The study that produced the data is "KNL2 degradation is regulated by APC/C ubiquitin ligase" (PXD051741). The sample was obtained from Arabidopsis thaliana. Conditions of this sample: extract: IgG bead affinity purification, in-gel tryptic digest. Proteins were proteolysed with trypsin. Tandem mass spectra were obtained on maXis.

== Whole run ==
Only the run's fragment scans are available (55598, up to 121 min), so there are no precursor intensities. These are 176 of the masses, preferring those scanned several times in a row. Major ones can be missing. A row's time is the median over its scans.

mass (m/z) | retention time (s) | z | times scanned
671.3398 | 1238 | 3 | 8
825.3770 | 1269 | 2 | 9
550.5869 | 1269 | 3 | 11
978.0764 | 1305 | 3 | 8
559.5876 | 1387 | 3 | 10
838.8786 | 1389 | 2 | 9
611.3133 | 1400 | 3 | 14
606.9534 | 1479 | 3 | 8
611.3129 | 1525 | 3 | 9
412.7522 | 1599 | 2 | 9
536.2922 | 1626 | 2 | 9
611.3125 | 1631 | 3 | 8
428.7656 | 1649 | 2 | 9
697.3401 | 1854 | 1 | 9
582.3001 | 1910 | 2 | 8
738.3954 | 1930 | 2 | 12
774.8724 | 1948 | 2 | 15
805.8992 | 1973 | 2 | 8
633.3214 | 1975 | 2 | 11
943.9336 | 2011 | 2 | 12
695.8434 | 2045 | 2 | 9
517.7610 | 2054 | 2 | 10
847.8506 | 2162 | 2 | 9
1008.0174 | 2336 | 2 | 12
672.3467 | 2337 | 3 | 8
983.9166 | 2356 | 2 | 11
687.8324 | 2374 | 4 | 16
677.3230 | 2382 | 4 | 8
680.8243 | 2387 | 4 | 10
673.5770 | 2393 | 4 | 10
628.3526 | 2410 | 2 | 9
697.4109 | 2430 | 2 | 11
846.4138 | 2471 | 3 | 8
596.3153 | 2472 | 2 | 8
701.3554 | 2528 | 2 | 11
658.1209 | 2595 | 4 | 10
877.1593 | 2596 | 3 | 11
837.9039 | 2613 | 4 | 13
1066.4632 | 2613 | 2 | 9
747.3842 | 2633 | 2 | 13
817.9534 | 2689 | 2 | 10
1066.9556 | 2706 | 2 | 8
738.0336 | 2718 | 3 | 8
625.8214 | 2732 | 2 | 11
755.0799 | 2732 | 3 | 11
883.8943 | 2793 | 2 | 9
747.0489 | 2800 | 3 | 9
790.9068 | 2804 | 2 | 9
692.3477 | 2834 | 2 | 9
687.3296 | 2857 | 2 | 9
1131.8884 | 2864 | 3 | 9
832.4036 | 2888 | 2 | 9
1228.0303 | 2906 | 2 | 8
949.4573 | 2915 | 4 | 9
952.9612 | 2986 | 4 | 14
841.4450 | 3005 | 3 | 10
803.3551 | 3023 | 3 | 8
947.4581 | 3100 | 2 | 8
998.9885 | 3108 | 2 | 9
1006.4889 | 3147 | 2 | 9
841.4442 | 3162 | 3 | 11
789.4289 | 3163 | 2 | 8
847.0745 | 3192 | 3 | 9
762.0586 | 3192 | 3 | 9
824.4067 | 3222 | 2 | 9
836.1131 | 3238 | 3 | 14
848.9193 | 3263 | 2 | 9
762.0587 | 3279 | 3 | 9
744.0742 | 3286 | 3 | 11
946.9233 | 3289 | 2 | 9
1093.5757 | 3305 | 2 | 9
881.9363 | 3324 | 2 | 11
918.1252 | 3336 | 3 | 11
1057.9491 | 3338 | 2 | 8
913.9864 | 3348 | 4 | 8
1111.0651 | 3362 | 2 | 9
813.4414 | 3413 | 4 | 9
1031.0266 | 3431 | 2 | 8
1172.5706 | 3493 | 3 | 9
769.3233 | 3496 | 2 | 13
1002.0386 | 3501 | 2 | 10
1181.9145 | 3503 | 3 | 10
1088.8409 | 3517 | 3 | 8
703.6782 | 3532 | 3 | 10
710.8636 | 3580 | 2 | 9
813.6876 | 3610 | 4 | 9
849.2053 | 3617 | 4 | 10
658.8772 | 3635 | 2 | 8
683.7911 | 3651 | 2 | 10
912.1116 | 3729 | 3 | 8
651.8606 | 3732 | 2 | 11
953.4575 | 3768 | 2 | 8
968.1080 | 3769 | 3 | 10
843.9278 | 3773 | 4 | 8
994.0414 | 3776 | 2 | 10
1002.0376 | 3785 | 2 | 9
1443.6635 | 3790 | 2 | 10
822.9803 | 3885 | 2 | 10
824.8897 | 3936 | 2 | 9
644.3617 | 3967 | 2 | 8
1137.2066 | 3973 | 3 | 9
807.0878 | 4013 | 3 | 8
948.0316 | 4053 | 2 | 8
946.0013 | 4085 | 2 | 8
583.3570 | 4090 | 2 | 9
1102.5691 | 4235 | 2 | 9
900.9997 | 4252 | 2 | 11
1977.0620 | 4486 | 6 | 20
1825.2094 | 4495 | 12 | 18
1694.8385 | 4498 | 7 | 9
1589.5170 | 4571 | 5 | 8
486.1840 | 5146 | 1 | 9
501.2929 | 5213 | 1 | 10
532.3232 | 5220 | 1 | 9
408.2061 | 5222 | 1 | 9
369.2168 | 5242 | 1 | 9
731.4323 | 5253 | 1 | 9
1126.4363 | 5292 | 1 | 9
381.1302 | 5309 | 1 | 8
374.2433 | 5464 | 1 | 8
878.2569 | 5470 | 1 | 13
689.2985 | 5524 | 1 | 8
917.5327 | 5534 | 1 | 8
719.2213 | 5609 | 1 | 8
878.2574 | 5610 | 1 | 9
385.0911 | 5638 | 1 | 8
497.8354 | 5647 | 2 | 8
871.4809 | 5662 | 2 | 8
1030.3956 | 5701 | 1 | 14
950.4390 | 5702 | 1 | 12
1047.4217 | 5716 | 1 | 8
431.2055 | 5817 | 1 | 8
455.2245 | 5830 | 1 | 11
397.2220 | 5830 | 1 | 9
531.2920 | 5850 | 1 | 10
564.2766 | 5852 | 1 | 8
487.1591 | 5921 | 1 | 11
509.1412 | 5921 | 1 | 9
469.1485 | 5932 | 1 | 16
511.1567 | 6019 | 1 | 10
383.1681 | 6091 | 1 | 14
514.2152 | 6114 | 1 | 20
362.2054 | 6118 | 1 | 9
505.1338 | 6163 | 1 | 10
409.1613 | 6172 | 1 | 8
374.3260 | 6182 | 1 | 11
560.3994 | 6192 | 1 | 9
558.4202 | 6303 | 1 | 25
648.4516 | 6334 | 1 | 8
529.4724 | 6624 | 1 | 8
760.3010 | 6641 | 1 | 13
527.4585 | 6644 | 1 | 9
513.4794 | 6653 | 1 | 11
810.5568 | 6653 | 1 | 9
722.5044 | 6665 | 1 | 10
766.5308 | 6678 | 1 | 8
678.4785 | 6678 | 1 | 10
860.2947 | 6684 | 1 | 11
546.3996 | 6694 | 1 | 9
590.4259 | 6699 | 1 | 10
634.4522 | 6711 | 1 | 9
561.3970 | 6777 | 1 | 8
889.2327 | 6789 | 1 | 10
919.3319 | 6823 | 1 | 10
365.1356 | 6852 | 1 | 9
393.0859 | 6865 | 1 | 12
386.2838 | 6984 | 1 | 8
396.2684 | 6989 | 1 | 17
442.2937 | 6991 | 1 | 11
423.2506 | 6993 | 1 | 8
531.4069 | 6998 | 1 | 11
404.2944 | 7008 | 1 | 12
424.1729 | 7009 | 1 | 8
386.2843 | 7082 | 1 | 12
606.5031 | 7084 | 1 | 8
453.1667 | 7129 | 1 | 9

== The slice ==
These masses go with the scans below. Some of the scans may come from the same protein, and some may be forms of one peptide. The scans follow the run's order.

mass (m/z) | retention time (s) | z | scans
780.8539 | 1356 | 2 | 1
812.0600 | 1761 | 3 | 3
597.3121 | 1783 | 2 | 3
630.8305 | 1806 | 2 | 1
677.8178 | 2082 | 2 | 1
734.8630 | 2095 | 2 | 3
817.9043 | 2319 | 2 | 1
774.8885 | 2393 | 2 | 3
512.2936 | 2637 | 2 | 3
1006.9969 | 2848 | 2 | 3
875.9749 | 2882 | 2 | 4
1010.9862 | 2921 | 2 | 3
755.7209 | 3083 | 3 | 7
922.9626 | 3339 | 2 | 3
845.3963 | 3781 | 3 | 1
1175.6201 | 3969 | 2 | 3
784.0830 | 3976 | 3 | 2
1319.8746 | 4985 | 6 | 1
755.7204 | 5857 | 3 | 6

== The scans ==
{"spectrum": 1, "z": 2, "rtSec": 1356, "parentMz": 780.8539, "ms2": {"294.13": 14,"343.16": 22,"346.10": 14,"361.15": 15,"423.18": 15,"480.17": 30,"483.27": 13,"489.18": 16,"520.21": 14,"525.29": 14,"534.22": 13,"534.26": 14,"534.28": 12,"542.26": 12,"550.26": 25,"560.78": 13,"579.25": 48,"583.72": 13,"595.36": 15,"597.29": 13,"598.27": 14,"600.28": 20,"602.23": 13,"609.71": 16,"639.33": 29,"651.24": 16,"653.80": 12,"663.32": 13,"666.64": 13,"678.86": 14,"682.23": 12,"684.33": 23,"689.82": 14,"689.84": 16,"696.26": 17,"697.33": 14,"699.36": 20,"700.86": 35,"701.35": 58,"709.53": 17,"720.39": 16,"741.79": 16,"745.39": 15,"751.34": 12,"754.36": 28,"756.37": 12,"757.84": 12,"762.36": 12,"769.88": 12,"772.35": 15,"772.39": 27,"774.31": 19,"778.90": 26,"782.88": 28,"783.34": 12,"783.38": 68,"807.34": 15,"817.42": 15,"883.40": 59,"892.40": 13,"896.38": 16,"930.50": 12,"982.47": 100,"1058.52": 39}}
Labelled peaks: 982.47 y8; 883.40 y7; 579.25 b5; 480.17 b4; 639.33 y5; 754.36 y6; 807.34 b7; 772.35 p-NH3(2+); 525.29 y4
Candidate sequences:
* SDYNVVEDNNHVR 99%
From: Plant UBX domain-containing protein 9 (PUX9, Q4V3D3)

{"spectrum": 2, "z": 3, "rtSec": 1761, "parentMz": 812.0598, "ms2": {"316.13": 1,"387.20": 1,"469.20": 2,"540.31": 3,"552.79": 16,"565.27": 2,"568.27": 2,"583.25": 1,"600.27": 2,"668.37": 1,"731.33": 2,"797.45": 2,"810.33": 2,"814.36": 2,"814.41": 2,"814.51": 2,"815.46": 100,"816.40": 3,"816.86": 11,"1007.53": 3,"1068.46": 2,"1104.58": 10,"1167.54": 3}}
Labelled peaks: 552.79 y10(2+); 1104.58 y10; 1007.53 y9; 540.31 y5; 1167.54 b11; 469.20 b5-NH3; 731.33 int(PQDQVY); 568.27 int(PQDQV); 1068.46 b10; 565.27 int(PPQNQ); 600.27 b6; 583.25 b6-NH3; 668.37 y6; 316.13 b3
Candidate sequences:
* SNNVANPQDQVYPPQNQPPQAK 90%
From: F2J6.11 protein (F2J6.11, Q9MA70)

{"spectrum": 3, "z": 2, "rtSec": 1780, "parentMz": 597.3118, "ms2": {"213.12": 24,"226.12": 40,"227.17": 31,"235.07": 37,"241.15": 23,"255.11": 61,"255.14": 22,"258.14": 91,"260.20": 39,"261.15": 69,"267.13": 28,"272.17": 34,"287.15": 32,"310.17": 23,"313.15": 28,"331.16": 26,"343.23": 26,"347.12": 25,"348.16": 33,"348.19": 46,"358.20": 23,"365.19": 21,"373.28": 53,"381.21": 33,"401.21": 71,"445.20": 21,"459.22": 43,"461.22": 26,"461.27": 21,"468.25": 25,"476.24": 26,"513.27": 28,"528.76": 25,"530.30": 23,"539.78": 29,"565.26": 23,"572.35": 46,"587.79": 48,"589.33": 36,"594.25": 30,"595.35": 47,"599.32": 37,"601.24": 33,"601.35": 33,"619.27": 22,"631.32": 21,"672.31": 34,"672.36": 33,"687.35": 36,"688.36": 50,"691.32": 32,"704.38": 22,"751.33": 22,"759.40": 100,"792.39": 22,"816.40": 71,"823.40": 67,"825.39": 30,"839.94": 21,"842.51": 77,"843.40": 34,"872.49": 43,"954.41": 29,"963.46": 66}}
Labelled peaks: 759.40 y7-CH4SO; 258.14 b3; 823.40 y7; 348.19 y3; 459.22 y4-NH3; 872.49 y8-CH4SO; 589.33 y5; 672.36 y6-CH4SO; 476.24 y4; 331.16 y3-NH3
Candidate sequences:
* SGLISM[Oxidation]IQSNK 99%
From: F2J6.11 protein (F2J6.11, Q9MA70)

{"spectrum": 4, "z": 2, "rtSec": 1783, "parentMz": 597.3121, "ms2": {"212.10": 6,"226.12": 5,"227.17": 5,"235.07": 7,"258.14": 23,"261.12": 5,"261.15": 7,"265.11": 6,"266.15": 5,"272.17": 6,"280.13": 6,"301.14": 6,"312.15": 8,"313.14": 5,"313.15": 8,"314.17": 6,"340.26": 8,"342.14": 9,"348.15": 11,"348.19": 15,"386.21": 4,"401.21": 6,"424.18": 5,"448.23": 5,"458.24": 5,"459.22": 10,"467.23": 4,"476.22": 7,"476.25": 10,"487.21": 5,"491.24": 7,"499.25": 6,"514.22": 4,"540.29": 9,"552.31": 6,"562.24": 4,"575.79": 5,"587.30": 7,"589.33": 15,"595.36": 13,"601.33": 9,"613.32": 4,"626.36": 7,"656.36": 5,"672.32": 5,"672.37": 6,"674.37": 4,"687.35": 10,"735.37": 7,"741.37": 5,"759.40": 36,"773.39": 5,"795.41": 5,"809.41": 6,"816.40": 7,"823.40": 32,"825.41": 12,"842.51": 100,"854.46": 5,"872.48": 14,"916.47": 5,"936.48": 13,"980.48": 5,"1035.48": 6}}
The same precursor as scan 3 and at about the same time. The peaks in common include scan 3's b3, y3, y4, y5 and y7.
Labelled peaks: 759.40 y7-CH4SO; 823.40 y7; 258.14 b3; 348.19 y3; 589.33 y5; 872.48 y8-CH4SO; 936.48 y8; 476.25 y4; 459.22 y4-NH3; 476.22 int(SM[Oxidation]IQ); 672.37 y6-CH4SO; 458.24 y4-H2O
Candidate sequences:
* SGLISM[Oxidation]IQSNK 99%
From: F2J6.11 protein (F2J6.11, Q9MA70)

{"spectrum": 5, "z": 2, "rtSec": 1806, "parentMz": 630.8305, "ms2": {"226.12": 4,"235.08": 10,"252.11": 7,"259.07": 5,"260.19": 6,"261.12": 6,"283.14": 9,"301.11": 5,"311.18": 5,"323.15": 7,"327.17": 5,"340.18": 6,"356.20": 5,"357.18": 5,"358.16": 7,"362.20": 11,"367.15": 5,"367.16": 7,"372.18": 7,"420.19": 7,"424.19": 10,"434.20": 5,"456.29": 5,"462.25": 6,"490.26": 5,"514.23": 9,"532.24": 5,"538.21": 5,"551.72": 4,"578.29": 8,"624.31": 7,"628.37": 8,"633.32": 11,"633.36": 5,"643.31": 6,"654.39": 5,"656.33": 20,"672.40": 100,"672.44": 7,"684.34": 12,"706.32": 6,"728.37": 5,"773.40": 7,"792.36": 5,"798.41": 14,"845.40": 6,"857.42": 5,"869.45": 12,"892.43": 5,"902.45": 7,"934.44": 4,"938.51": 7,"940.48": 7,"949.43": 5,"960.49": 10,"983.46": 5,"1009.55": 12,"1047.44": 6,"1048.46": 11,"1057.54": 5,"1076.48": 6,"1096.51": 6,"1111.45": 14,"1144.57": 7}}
Labelled peaks: 1009.55 y9; 235.08 b2-NH3; 252.11 b2; 938.51 y8; 323.15 b3; 260.19 y2; 983.46 b9-H2O
Candidate sequences:
* NHAESITTFIK 45%
From: Deoxynucleoside kinase domain-containing protein (AN1_LOCUS6234, A0A654ENJ6), if the peptide is right

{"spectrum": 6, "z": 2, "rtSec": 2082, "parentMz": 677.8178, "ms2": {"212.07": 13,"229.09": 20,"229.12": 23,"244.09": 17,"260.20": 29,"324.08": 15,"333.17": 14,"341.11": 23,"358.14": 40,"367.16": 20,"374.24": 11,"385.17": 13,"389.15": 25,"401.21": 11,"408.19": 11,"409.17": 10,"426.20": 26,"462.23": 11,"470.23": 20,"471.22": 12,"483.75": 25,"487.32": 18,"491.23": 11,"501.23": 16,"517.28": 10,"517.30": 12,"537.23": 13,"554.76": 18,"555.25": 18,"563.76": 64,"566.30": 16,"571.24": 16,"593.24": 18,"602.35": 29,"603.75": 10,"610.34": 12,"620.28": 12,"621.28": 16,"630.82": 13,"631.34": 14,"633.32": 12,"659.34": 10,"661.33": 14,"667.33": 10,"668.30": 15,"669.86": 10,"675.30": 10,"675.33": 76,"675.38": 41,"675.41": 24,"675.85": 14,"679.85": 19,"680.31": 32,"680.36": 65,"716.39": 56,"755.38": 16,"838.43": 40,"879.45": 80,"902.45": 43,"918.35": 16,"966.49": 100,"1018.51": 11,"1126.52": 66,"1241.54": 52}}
Labelled peaks: 966.49 y8; 879.45 y7; 1126.52 y9; 563.76 y9(2+); 716.39 y6; 1241.54 y10; 602.35 y5; 260.20 y2; 389.15 b3; 483.75 y8(2+); 229.12 b2; 554.76 y9-H2O(2+); 487.32 y4; 555.25 y9-NH3(2+); 621.28 y10(2+); 374.24 y3
Candidate sequences:
* IDC[Carbamidomethyl]SYNDLNIK 99%
From: F2J6.11 protein (F2J6.11, Q9MA70)
Looks chimeric with: NNEITAEEITERDEGALK, charge 3, m/z 678.00; its peaks: 229.09 b2; 358.14 b3; 471.22 b4; 517.30 y5; 1018.51 y9

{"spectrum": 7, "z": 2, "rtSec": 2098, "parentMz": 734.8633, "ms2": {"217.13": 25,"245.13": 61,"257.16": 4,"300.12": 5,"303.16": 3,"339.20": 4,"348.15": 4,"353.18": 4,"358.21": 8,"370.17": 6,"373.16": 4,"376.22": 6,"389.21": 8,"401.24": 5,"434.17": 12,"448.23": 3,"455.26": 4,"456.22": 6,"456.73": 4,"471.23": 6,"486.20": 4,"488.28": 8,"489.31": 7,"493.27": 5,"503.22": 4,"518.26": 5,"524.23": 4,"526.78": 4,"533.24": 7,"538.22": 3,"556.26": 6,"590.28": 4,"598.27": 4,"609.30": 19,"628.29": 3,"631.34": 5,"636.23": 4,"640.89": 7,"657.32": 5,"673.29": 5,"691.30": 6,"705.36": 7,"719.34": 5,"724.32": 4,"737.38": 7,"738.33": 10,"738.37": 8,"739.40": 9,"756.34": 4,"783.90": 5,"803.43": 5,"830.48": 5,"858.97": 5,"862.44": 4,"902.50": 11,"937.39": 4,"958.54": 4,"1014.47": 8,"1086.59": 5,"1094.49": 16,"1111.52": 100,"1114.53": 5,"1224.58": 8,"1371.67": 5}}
Labelled peaks: 1111.52 y9; 245.13 b2; 217.13 a2; 609.30 y5; 1094.49 y9-NH3; 389.21 y3; 1014.47 y8; 1224.58 y10; 358.21 b3; 556.26 y9(2+); 1371.67 y11; 503.22 int(PYNQ); 455.26 b4; 257.16 y2-H2O
Candidate sequences:
* PFIPYNQGYNQK 99%
From: F2J6.11 protein (F2J6.11, Q9MA70)

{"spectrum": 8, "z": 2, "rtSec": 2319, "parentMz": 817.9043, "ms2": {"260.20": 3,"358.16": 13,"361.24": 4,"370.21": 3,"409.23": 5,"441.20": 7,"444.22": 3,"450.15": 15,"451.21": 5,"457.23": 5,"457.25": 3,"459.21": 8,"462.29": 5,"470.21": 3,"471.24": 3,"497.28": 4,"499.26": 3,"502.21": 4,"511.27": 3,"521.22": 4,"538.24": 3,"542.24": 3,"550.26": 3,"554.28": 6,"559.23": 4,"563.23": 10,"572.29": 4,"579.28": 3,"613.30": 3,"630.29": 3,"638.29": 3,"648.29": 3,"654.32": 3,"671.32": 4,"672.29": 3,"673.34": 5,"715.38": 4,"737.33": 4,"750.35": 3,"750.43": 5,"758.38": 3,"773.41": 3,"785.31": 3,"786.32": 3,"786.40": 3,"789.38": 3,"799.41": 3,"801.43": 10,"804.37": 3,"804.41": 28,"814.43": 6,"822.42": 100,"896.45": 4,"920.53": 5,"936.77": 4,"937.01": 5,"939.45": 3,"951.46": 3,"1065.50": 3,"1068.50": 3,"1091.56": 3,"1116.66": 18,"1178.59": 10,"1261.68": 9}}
Labelled peaks: 358.16 b3; 1178.59 y11; 457.23 b4; 737.33 y7; 951.46 y9; 1065.50 y10
Candidate sequences:
* VEEVLNTIADSESTK 90%
From: SNF7 family protein (CHMP7, F4IX33)

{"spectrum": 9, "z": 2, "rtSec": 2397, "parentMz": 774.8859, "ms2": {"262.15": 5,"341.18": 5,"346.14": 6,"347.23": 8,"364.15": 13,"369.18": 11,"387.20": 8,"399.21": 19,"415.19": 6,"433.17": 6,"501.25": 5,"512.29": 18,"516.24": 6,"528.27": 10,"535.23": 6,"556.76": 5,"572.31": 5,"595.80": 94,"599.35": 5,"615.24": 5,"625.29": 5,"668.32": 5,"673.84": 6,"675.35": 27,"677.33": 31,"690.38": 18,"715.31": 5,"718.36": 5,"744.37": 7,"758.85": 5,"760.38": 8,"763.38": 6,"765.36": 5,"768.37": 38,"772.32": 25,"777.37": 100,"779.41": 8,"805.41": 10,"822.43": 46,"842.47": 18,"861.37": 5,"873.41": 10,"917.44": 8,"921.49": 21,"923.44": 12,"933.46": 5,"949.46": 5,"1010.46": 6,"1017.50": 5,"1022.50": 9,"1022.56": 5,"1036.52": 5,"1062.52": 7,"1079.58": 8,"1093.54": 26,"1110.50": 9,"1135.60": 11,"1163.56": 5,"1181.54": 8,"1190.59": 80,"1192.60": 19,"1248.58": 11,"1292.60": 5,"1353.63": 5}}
Labelled peaks: 842.47 y8
Candidate sequences:
* YSLDNNPSSVLSPR 60%
From: Plant UBX domain-containing protein 9 (PUX9, Q4V3D3), if the peptide is right

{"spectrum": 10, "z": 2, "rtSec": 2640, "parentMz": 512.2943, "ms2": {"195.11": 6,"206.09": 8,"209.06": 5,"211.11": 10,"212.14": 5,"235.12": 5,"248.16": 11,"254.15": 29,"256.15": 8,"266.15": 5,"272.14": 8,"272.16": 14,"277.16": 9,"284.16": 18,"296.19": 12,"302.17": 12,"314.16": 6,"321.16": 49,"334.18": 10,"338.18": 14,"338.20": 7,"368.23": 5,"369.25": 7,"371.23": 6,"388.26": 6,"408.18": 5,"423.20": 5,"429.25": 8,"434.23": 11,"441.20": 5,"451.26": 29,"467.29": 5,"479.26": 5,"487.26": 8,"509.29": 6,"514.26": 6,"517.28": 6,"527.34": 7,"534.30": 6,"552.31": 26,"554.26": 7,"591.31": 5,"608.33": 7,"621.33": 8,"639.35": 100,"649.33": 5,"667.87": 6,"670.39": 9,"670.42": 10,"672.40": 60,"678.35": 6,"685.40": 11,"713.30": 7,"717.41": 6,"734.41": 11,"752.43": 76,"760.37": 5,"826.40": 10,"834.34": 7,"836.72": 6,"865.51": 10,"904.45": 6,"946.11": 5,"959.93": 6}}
Labelled peaks: 639.35 y5; 752.43 y6; 321.16 y2-NH3; 451.26 y3; 254.15 b3-H2O; 552.31 y4; 284.16 int(LST-H2O); 338.18 y2; 272.16 b3; 302.17 int(LST); 734.41 y6-H2O; 434.23 y3-NH3; 865.51 y7; 277.16 int(LY); 621.33 y5-H2O; 534.30 y4-H2O
Candidate sequences:
* ASLLSTLYR 99%
From: F2J6.11 protein (F2J6.11, Q9MA70)

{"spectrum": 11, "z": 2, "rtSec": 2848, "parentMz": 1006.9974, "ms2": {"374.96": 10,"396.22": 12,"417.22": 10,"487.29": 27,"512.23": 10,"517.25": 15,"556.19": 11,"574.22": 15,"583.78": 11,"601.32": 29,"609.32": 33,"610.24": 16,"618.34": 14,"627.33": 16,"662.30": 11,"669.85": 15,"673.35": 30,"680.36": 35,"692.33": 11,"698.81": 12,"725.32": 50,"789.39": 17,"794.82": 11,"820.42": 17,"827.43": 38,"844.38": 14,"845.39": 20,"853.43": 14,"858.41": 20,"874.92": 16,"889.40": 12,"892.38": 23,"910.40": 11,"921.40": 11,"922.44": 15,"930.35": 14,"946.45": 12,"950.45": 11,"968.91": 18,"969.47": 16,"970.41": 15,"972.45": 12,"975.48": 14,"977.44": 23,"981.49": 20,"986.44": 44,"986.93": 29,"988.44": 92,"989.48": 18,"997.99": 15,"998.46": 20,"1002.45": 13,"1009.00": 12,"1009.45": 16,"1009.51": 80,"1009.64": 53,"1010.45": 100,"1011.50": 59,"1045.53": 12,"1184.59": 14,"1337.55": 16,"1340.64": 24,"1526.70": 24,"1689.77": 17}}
Labelled peaks: 673.35 b6; 487.29 b4; 1340.64 y13; 1526.70 y15; 845.39 y16(2+); 981.49 y8; 1689.77 y16; 997.99 p-H2O(2+); 853.43 y7; 662.30 y13-NH3(2+); 950.45 y18(2+)
Candidate sequences:
* LPLYGEGGSSAQTFTDTIR 45%
* LPIYGEGGSSAQTFTDTIR 45%
Mass alone cannot separate the I and L versions.
From: Oxidoreductase, zinc-binding dehydrogenase family protein (C24_LOCUS14211, A0A5S9XGJ6)

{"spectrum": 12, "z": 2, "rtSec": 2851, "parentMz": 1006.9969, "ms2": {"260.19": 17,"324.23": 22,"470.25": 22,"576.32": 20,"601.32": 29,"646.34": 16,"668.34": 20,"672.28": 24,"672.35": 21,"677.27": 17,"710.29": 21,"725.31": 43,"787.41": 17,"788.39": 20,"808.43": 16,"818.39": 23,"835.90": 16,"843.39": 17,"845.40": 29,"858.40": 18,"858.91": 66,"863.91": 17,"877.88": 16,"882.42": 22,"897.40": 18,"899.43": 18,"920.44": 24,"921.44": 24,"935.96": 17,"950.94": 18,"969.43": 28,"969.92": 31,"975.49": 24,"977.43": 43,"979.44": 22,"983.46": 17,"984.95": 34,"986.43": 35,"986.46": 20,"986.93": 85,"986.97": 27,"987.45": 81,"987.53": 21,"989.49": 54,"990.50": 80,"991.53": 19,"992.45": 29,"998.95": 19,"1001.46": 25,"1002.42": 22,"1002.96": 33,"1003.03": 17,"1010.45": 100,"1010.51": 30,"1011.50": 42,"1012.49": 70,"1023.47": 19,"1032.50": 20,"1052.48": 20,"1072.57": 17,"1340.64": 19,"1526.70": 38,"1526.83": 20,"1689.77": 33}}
Labelled peaks: 1526.70 y15; 1689.77 y16; 845.40 y16(2+); 324.23 b3; 1032.50 b11; 1340.64 y13
Candidate sequences:
* LPLYGEGGSSAQTFTDTIR 45%
* LPIYGEGGSSAQTFTDTIR 45%
Mass alone cannot separate the I and L versions.
From: Oxidoreductase, zinc-binding dehydrogenase family protein (C24_LOCUS14211, A0A5S9XGJ6)

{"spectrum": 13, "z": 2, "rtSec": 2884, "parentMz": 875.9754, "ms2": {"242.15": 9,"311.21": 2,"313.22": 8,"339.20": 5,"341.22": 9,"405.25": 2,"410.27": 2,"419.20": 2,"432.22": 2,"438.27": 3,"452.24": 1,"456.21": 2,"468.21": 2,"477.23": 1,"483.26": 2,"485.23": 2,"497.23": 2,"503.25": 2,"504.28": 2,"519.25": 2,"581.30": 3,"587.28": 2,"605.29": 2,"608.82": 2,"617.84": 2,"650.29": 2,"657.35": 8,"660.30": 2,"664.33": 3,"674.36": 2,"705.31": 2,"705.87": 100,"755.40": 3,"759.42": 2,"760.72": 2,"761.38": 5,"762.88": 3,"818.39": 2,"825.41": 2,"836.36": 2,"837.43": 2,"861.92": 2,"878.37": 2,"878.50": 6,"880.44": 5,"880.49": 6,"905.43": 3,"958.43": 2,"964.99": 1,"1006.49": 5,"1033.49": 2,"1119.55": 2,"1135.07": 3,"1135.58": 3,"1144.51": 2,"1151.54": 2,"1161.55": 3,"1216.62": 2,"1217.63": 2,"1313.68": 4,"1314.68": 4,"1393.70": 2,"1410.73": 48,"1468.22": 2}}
Labelled peaks: 705.87 y12(2+); 1410.73 y12; 242.15 b3; 341.22 b4; 657.35 y11(2+); 313.22 a4; 1006.49 y8; 339.20 int(PIQ); 1314.68 y11 13C; 1313.68 y11; 755.40 y13(2+); 438.27 b5; 1393.70 y12-NH3; 608.82 y10(2+); 1217.63 y10 13C; 1216.62 y10; 410.27 a5; 405.25 int(PPPI)
Candidate sequences:
* AGIVPPPIQNNNFEIK 90%
From: F2J6.11 protein (F2J6.11, Q9MA70)

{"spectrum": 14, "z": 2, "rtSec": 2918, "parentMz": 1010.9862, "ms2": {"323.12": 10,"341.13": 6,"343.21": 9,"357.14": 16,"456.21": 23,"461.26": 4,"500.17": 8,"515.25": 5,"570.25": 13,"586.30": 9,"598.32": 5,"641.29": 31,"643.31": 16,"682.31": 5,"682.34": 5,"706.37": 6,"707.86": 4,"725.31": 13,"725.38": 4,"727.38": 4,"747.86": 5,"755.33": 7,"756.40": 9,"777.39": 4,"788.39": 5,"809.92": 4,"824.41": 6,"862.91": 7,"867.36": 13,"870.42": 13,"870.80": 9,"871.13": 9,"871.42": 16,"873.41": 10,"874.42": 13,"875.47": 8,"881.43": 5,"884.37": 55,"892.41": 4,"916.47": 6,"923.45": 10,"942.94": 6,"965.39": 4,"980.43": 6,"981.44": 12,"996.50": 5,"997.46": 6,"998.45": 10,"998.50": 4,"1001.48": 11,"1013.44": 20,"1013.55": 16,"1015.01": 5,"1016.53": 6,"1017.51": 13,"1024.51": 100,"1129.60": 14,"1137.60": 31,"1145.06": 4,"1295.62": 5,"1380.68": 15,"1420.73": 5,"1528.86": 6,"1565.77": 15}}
Labelled peaks: 1024.51 y11; 884.37 b8; 1137.60 y12; 641.29 b6; 456.21 b4; 357.14 b3; 643.31 y7; 1380.68 y14; 1565.77 y16; 570.25 b5; 343.21 y3; 756.40 y8; 586.30 y6; 755.33 b7; 980.43 b9-NH3; 824.41 y17-NH3(2+); 997.46 b9; 515.25 y5
Candidate sequences:
* [Acetyl]-ANEVNANELPGNIGAGDAPR 99%
From: F2J6.11 protein (F2J6.11, Q9MA70)

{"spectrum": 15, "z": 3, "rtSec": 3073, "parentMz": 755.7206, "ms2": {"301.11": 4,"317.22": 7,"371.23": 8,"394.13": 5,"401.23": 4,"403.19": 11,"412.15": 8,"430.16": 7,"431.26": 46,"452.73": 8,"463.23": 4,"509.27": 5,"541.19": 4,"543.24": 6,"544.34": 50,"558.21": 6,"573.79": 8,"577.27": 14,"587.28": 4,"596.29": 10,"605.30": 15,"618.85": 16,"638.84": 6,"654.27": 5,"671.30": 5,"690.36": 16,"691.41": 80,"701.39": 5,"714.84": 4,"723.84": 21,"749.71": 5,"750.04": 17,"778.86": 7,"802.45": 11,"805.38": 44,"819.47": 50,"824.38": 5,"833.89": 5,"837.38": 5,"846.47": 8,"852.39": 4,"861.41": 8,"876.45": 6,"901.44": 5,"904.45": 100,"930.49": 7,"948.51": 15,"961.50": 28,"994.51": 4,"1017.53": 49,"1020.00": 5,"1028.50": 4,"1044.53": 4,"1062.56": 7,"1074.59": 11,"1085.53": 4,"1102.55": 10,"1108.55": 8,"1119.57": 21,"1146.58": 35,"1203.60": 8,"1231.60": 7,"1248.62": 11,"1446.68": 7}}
Labelled peaks: no assignments
Candidate sequences: not identified

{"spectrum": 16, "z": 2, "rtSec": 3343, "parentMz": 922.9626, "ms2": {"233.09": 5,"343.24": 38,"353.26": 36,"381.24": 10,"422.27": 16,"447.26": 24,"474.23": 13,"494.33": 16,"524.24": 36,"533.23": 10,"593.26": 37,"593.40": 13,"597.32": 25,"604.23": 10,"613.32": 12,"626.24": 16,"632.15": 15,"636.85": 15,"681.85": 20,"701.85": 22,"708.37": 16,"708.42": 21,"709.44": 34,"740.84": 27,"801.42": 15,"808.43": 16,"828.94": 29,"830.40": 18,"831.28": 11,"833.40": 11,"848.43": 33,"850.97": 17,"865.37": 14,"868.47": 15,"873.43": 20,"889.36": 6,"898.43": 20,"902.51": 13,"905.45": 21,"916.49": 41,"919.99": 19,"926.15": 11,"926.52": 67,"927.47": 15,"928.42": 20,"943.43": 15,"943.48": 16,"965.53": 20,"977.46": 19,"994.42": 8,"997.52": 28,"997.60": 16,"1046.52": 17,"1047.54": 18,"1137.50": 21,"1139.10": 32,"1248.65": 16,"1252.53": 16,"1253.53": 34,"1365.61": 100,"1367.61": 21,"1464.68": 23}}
Labelled peaks: 1365.61 y11; 353.26 a4; 524.24 y4; 848.43 y7; 997.52 b9; 1464.68 y12; 708.42 b7; 1137.50 y9; 873.43 y15(2+); 977.46 y8; 830.40 y7-H2O; 1252.53 y10; 494.33 int(PALVL); 868.47 b8; 593.40 b6; 381.24 b4
Candidate sequences:
* VPALVLDC[Carbamidomethyl]EPNIDFSR 99%
From: Deoxynucleoside kinase domain-containing protein (AN1_LOCUS6234, A0A654ENJ6)

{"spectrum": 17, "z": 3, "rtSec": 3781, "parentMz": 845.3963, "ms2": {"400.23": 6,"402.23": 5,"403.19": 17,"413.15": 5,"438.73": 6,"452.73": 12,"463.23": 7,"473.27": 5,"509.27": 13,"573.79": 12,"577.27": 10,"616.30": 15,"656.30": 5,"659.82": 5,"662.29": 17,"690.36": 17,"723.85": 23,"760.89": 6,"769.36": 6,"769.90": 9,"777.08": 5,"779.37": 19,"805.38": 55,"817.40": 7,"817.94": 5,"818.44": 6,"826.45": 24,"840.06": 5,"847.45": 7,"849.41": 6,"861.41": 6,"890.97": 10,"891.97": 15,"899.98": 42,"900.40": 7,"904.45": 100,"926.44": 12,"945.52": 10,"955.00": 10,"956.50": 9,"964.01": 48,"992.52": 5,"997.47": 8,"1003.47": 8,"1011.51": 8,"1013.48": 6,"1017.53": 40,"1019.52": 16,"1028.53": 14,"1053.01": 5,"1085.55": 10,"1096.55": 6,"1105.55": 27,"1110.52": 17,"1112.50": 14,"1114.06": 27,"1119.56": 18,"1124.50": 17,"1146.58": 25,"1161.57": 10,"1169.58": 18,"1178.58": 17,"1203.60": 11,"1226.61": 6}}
Labelled peaks: 779.37 y6; 1110.52 y19(2+); 616.30 y5; 1112.50 y9; 926.44 y7; 997.47 y8; 400.23 y3; 769.36 b13(2+); 1053.01 y18(2+); 413.15 b3-NH3
Candidate sequences:
* WQDVGPDHFNILDAFYSEPQR 90%
From: Deoxynucleoside kinase domain-containing protein (AN1_LOCUS6234, A0A654ENJ6)

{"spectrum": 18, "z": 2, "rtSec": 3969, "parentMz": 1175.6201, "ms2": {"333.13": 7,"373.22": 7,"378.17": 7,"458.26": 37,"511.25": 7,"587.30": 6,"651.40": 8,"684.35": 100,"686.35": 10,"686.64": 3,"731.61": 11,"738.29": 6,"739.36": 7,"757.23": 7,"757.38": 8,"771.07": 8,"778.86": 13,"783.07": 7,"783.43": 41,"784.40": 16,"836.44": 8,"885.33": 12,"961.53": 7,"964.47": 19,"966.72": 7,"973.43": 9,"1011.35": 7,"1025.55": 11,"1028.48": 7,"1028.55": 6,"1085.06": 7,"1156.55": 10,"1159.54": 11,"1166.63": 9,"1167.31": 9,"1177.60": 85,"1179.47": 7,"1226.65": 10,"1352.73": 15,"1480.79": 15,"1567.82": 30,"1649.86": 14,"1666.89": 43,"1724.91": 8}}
Labelled peaks: 684.35 y6; 1666.89 b15; 783.43 y7; 458.26 y4; 1567.82 b14; 1352.73 y12; 1480.79 y13; 1649.86 b15-NH3; 1025.55 y9; 1166.63 p-H2O(2+); 511.25 b5-H2O; 739.36 b7-H2O; 587.30 y5
Candidate sequences:
* IANETVELQDLVEIVPEPVDK 90%
From: Deoxynucleoside kinase domain-containing protein (AN1_LOCUS6234, A0A654ENJ6)

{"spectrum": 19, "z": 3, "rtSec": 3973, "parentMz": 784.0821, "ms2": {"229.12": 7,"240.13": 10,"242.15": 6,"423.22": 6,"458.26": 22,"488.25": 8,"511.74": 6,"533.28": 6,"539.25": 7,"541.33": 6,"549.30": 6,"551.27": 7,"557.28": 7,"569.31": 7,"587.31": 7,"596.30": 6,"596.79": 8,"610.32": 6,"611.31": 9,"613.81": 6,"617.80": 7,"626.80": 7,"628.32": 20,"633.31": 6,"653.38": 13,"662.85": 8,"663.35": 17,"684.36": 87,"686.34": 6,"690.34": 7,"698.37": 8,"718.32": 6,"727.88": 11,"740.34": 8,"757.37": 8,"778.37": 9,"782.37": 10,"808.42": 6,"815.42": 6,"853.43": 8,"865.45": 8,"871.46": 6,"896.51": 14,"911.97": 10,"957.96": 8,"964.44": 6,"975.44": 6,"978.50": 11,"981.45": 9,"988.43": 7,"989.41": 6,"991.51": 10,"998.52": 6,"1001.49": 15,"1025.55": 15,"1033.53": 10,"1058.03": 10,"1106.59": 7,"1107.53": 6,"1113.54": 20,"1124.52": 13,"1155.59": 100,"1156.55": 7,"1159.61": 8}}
Same neutral mass as scan 18, in a different charge state and at about the same time. The peaks in common include scan 18's y4, y6 and y9.
Labelled peaks: 684.36 y6; 458.26 y4; 1113.54 b10; 1025.55 y9; 896.51 y8; 611.31 b6-NH3; 757.37 b7; 740.34 b7-NH3; 853.43 b8-NH3; 610.32 b6-H2O; 998.52 b9
Candidate sequences:
* IANETVELQDLVEIVPEPVDK 90%
From: Deoxynucleoside kinase domain-containing protein (AN1_LOCUS6234, A0A654ENJ6)

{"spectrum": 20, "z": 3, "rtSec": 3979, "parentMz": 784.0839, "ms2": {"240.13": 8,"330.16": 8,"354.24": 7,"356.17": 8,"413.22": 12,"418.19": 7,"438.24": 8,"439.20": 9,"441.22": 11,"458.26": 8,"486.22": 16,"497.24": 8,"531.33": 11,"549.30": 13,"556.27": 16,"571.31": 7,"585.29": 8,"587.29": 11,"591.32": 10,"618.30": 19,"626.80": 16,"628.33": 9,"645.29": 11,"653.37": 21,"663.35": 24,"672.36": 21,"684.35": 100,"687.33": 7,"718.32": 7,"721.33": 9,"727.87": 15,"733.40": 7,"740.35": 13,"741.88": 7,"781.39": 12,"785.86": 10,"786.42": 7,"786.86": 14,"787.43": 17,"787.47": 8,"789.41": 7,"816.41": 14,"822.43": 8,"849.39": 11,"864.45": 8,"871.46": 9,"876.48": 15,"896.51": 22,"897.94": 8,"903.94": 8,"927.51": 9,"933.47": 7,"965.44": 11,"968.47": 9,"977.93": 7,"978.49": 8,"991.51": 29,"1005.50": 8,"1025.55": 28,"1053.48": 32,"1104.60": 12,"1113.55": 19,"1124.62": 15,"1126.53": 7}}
Same neutral mass as scan 18, in a different charge state and at about the same time. Shared peaks include scan 18's y4, y6 and y9.
Labelled peaks: 684.35 y6; 1025.55 y9; 896.51 y8; 1113.55 b10; 486.22 int(ELQD); 1124.62 y10; 740.35 b7-NH3; 628.33 b6; 458.26 y4
Candidate sequences:
* IANETVELQDLVEIVPEPVDK 90%
From: Deoxynucleoside kinase domain-containing protein (AN1_LOCUS6234, A0A654ENJ6)

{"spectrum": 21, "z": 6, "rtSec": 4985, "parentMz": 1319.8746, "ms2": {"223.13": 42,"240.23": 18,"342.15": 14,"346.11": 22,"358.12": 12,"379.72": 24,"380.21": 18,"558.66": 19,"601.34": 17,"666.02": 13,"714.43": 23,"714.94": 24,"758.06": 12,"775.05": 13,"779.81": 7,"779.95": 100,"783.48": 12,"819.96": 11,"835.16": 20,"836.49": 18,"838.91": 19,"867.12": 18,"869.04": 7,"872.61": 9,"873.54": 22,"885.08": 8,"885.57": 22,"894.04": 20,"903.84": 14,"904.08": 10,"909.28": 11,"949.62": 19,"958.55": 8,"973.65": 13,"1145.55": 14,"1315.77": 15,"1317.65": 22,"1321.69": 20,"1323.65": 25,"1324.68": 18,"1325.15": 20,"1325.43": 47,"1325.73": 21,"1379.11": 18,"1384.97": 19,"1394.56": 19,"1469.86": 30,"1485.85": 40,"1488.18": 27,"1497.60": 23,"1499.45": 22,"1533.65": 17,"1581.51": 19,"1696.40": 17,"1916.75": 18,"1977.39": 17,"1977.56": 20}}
Labelled peaks: no assignments
Candidate sequences: none found

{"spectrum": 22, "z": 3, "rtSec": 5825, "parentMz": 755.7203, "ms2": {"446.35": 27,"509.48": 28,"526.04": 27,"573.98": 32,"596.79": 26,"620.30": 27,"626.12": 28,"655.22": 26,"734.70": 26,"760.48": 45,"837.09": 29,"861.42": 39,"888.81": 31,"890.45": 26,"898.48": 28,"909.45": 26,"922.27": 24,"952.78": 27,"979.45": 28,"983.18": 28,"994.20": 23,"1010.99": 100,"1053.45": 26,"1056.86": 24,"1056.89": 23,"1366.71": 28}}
Labelled peaks: no assignments
Candidate sequences: unidentified

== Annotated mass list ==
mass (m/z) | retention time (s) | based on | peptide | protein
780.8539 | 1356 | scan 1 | SDYNVVEDNNHVR | PUX9
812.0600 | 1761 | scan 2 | SNNVANPQDQVYPPQNQPPQAK | F2J6.11
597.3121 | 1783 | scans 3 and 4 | SGLISM[Oxidation]IQSNK | F2J6.11
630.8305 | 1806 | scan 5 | NHAESITTFIK (only a guess) | Deoxynucleoside kinase domain-containing protein (A0A654ENJ6), if the peptide is right
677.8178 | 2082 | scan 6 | IDC[Carbamidomethyl]SYNDLNIK | F2J6.11
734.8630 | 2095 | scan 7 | PFIPYNQGYNQK | F2J6.11
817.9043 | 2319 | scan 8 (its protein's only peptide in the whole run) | VEEVLNTIADSESTK | CHMP7 (rests on one peptide)
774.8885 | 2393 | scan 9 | YSLDNNPSSVLSPR (uncertain) | PUX9, if the peptide is right
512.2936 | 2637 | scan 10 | ASLLSTLYR | F2J6.11
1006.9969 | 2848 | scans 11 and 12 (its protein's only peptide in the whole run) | LPLYGEGGSSAQTFTDTIR (I or L uncertain) | Oxidoreductase, zinc-binding dehydrogenase family protein (A0A5S9XGJ6) (rests on one peptide)
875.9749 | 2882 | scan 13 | AGIVPPPIQNNNFEIK | F2J6.11
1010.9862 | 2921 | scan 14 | [Acetyl]-ANEVNANELPGNIGAGDAPR | F2J6.11
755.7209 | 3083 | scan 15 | unknown | -
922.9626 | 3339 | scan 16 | VPALVLDC[Carbamidomethyl]EPNIDFSR | Deoxynucleoside kinase domain-containing protein (A0A654ENJ6)
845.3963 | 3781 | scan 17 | WQDVGPDHFNILDAFYSEPQR | Deoxynucleoside kinase domain-containing protein (A0A654ENJ6)
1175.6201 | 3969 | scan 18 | IANETVELQDLVEIVPEPVDK | Deoxynucleoside kinase domain-containing protein (A0A654ENJ6)
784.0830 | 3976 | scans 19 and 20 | IANETVELQDLVEIVPEPVDK | Deoxynucleoside kinase domain-containing protein (A0A654ENJ6)
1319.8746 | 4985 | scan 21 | unknown | -
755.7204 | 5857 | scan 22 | unknown | -

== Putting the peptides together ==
- Scans 2, 3, 4, 6, 7, 10, 13 and 14: 7 peptides of F2J6.11 protein (F2J6.11, Q9MA70). These scans cover residues 38-57, 63-89, 207-215, 317-350 and 401-411 of its 823 residues.
- Scans 16, 17, 18, 19 and 20: 3 peptides of Deoxynucleoside kinase domain-containing protein (AN1_LOCUS6234, A0A654ENJ6). These scans cover residues 285-326 and 492-507 of its 580 residues. Scan 5 may belong here too.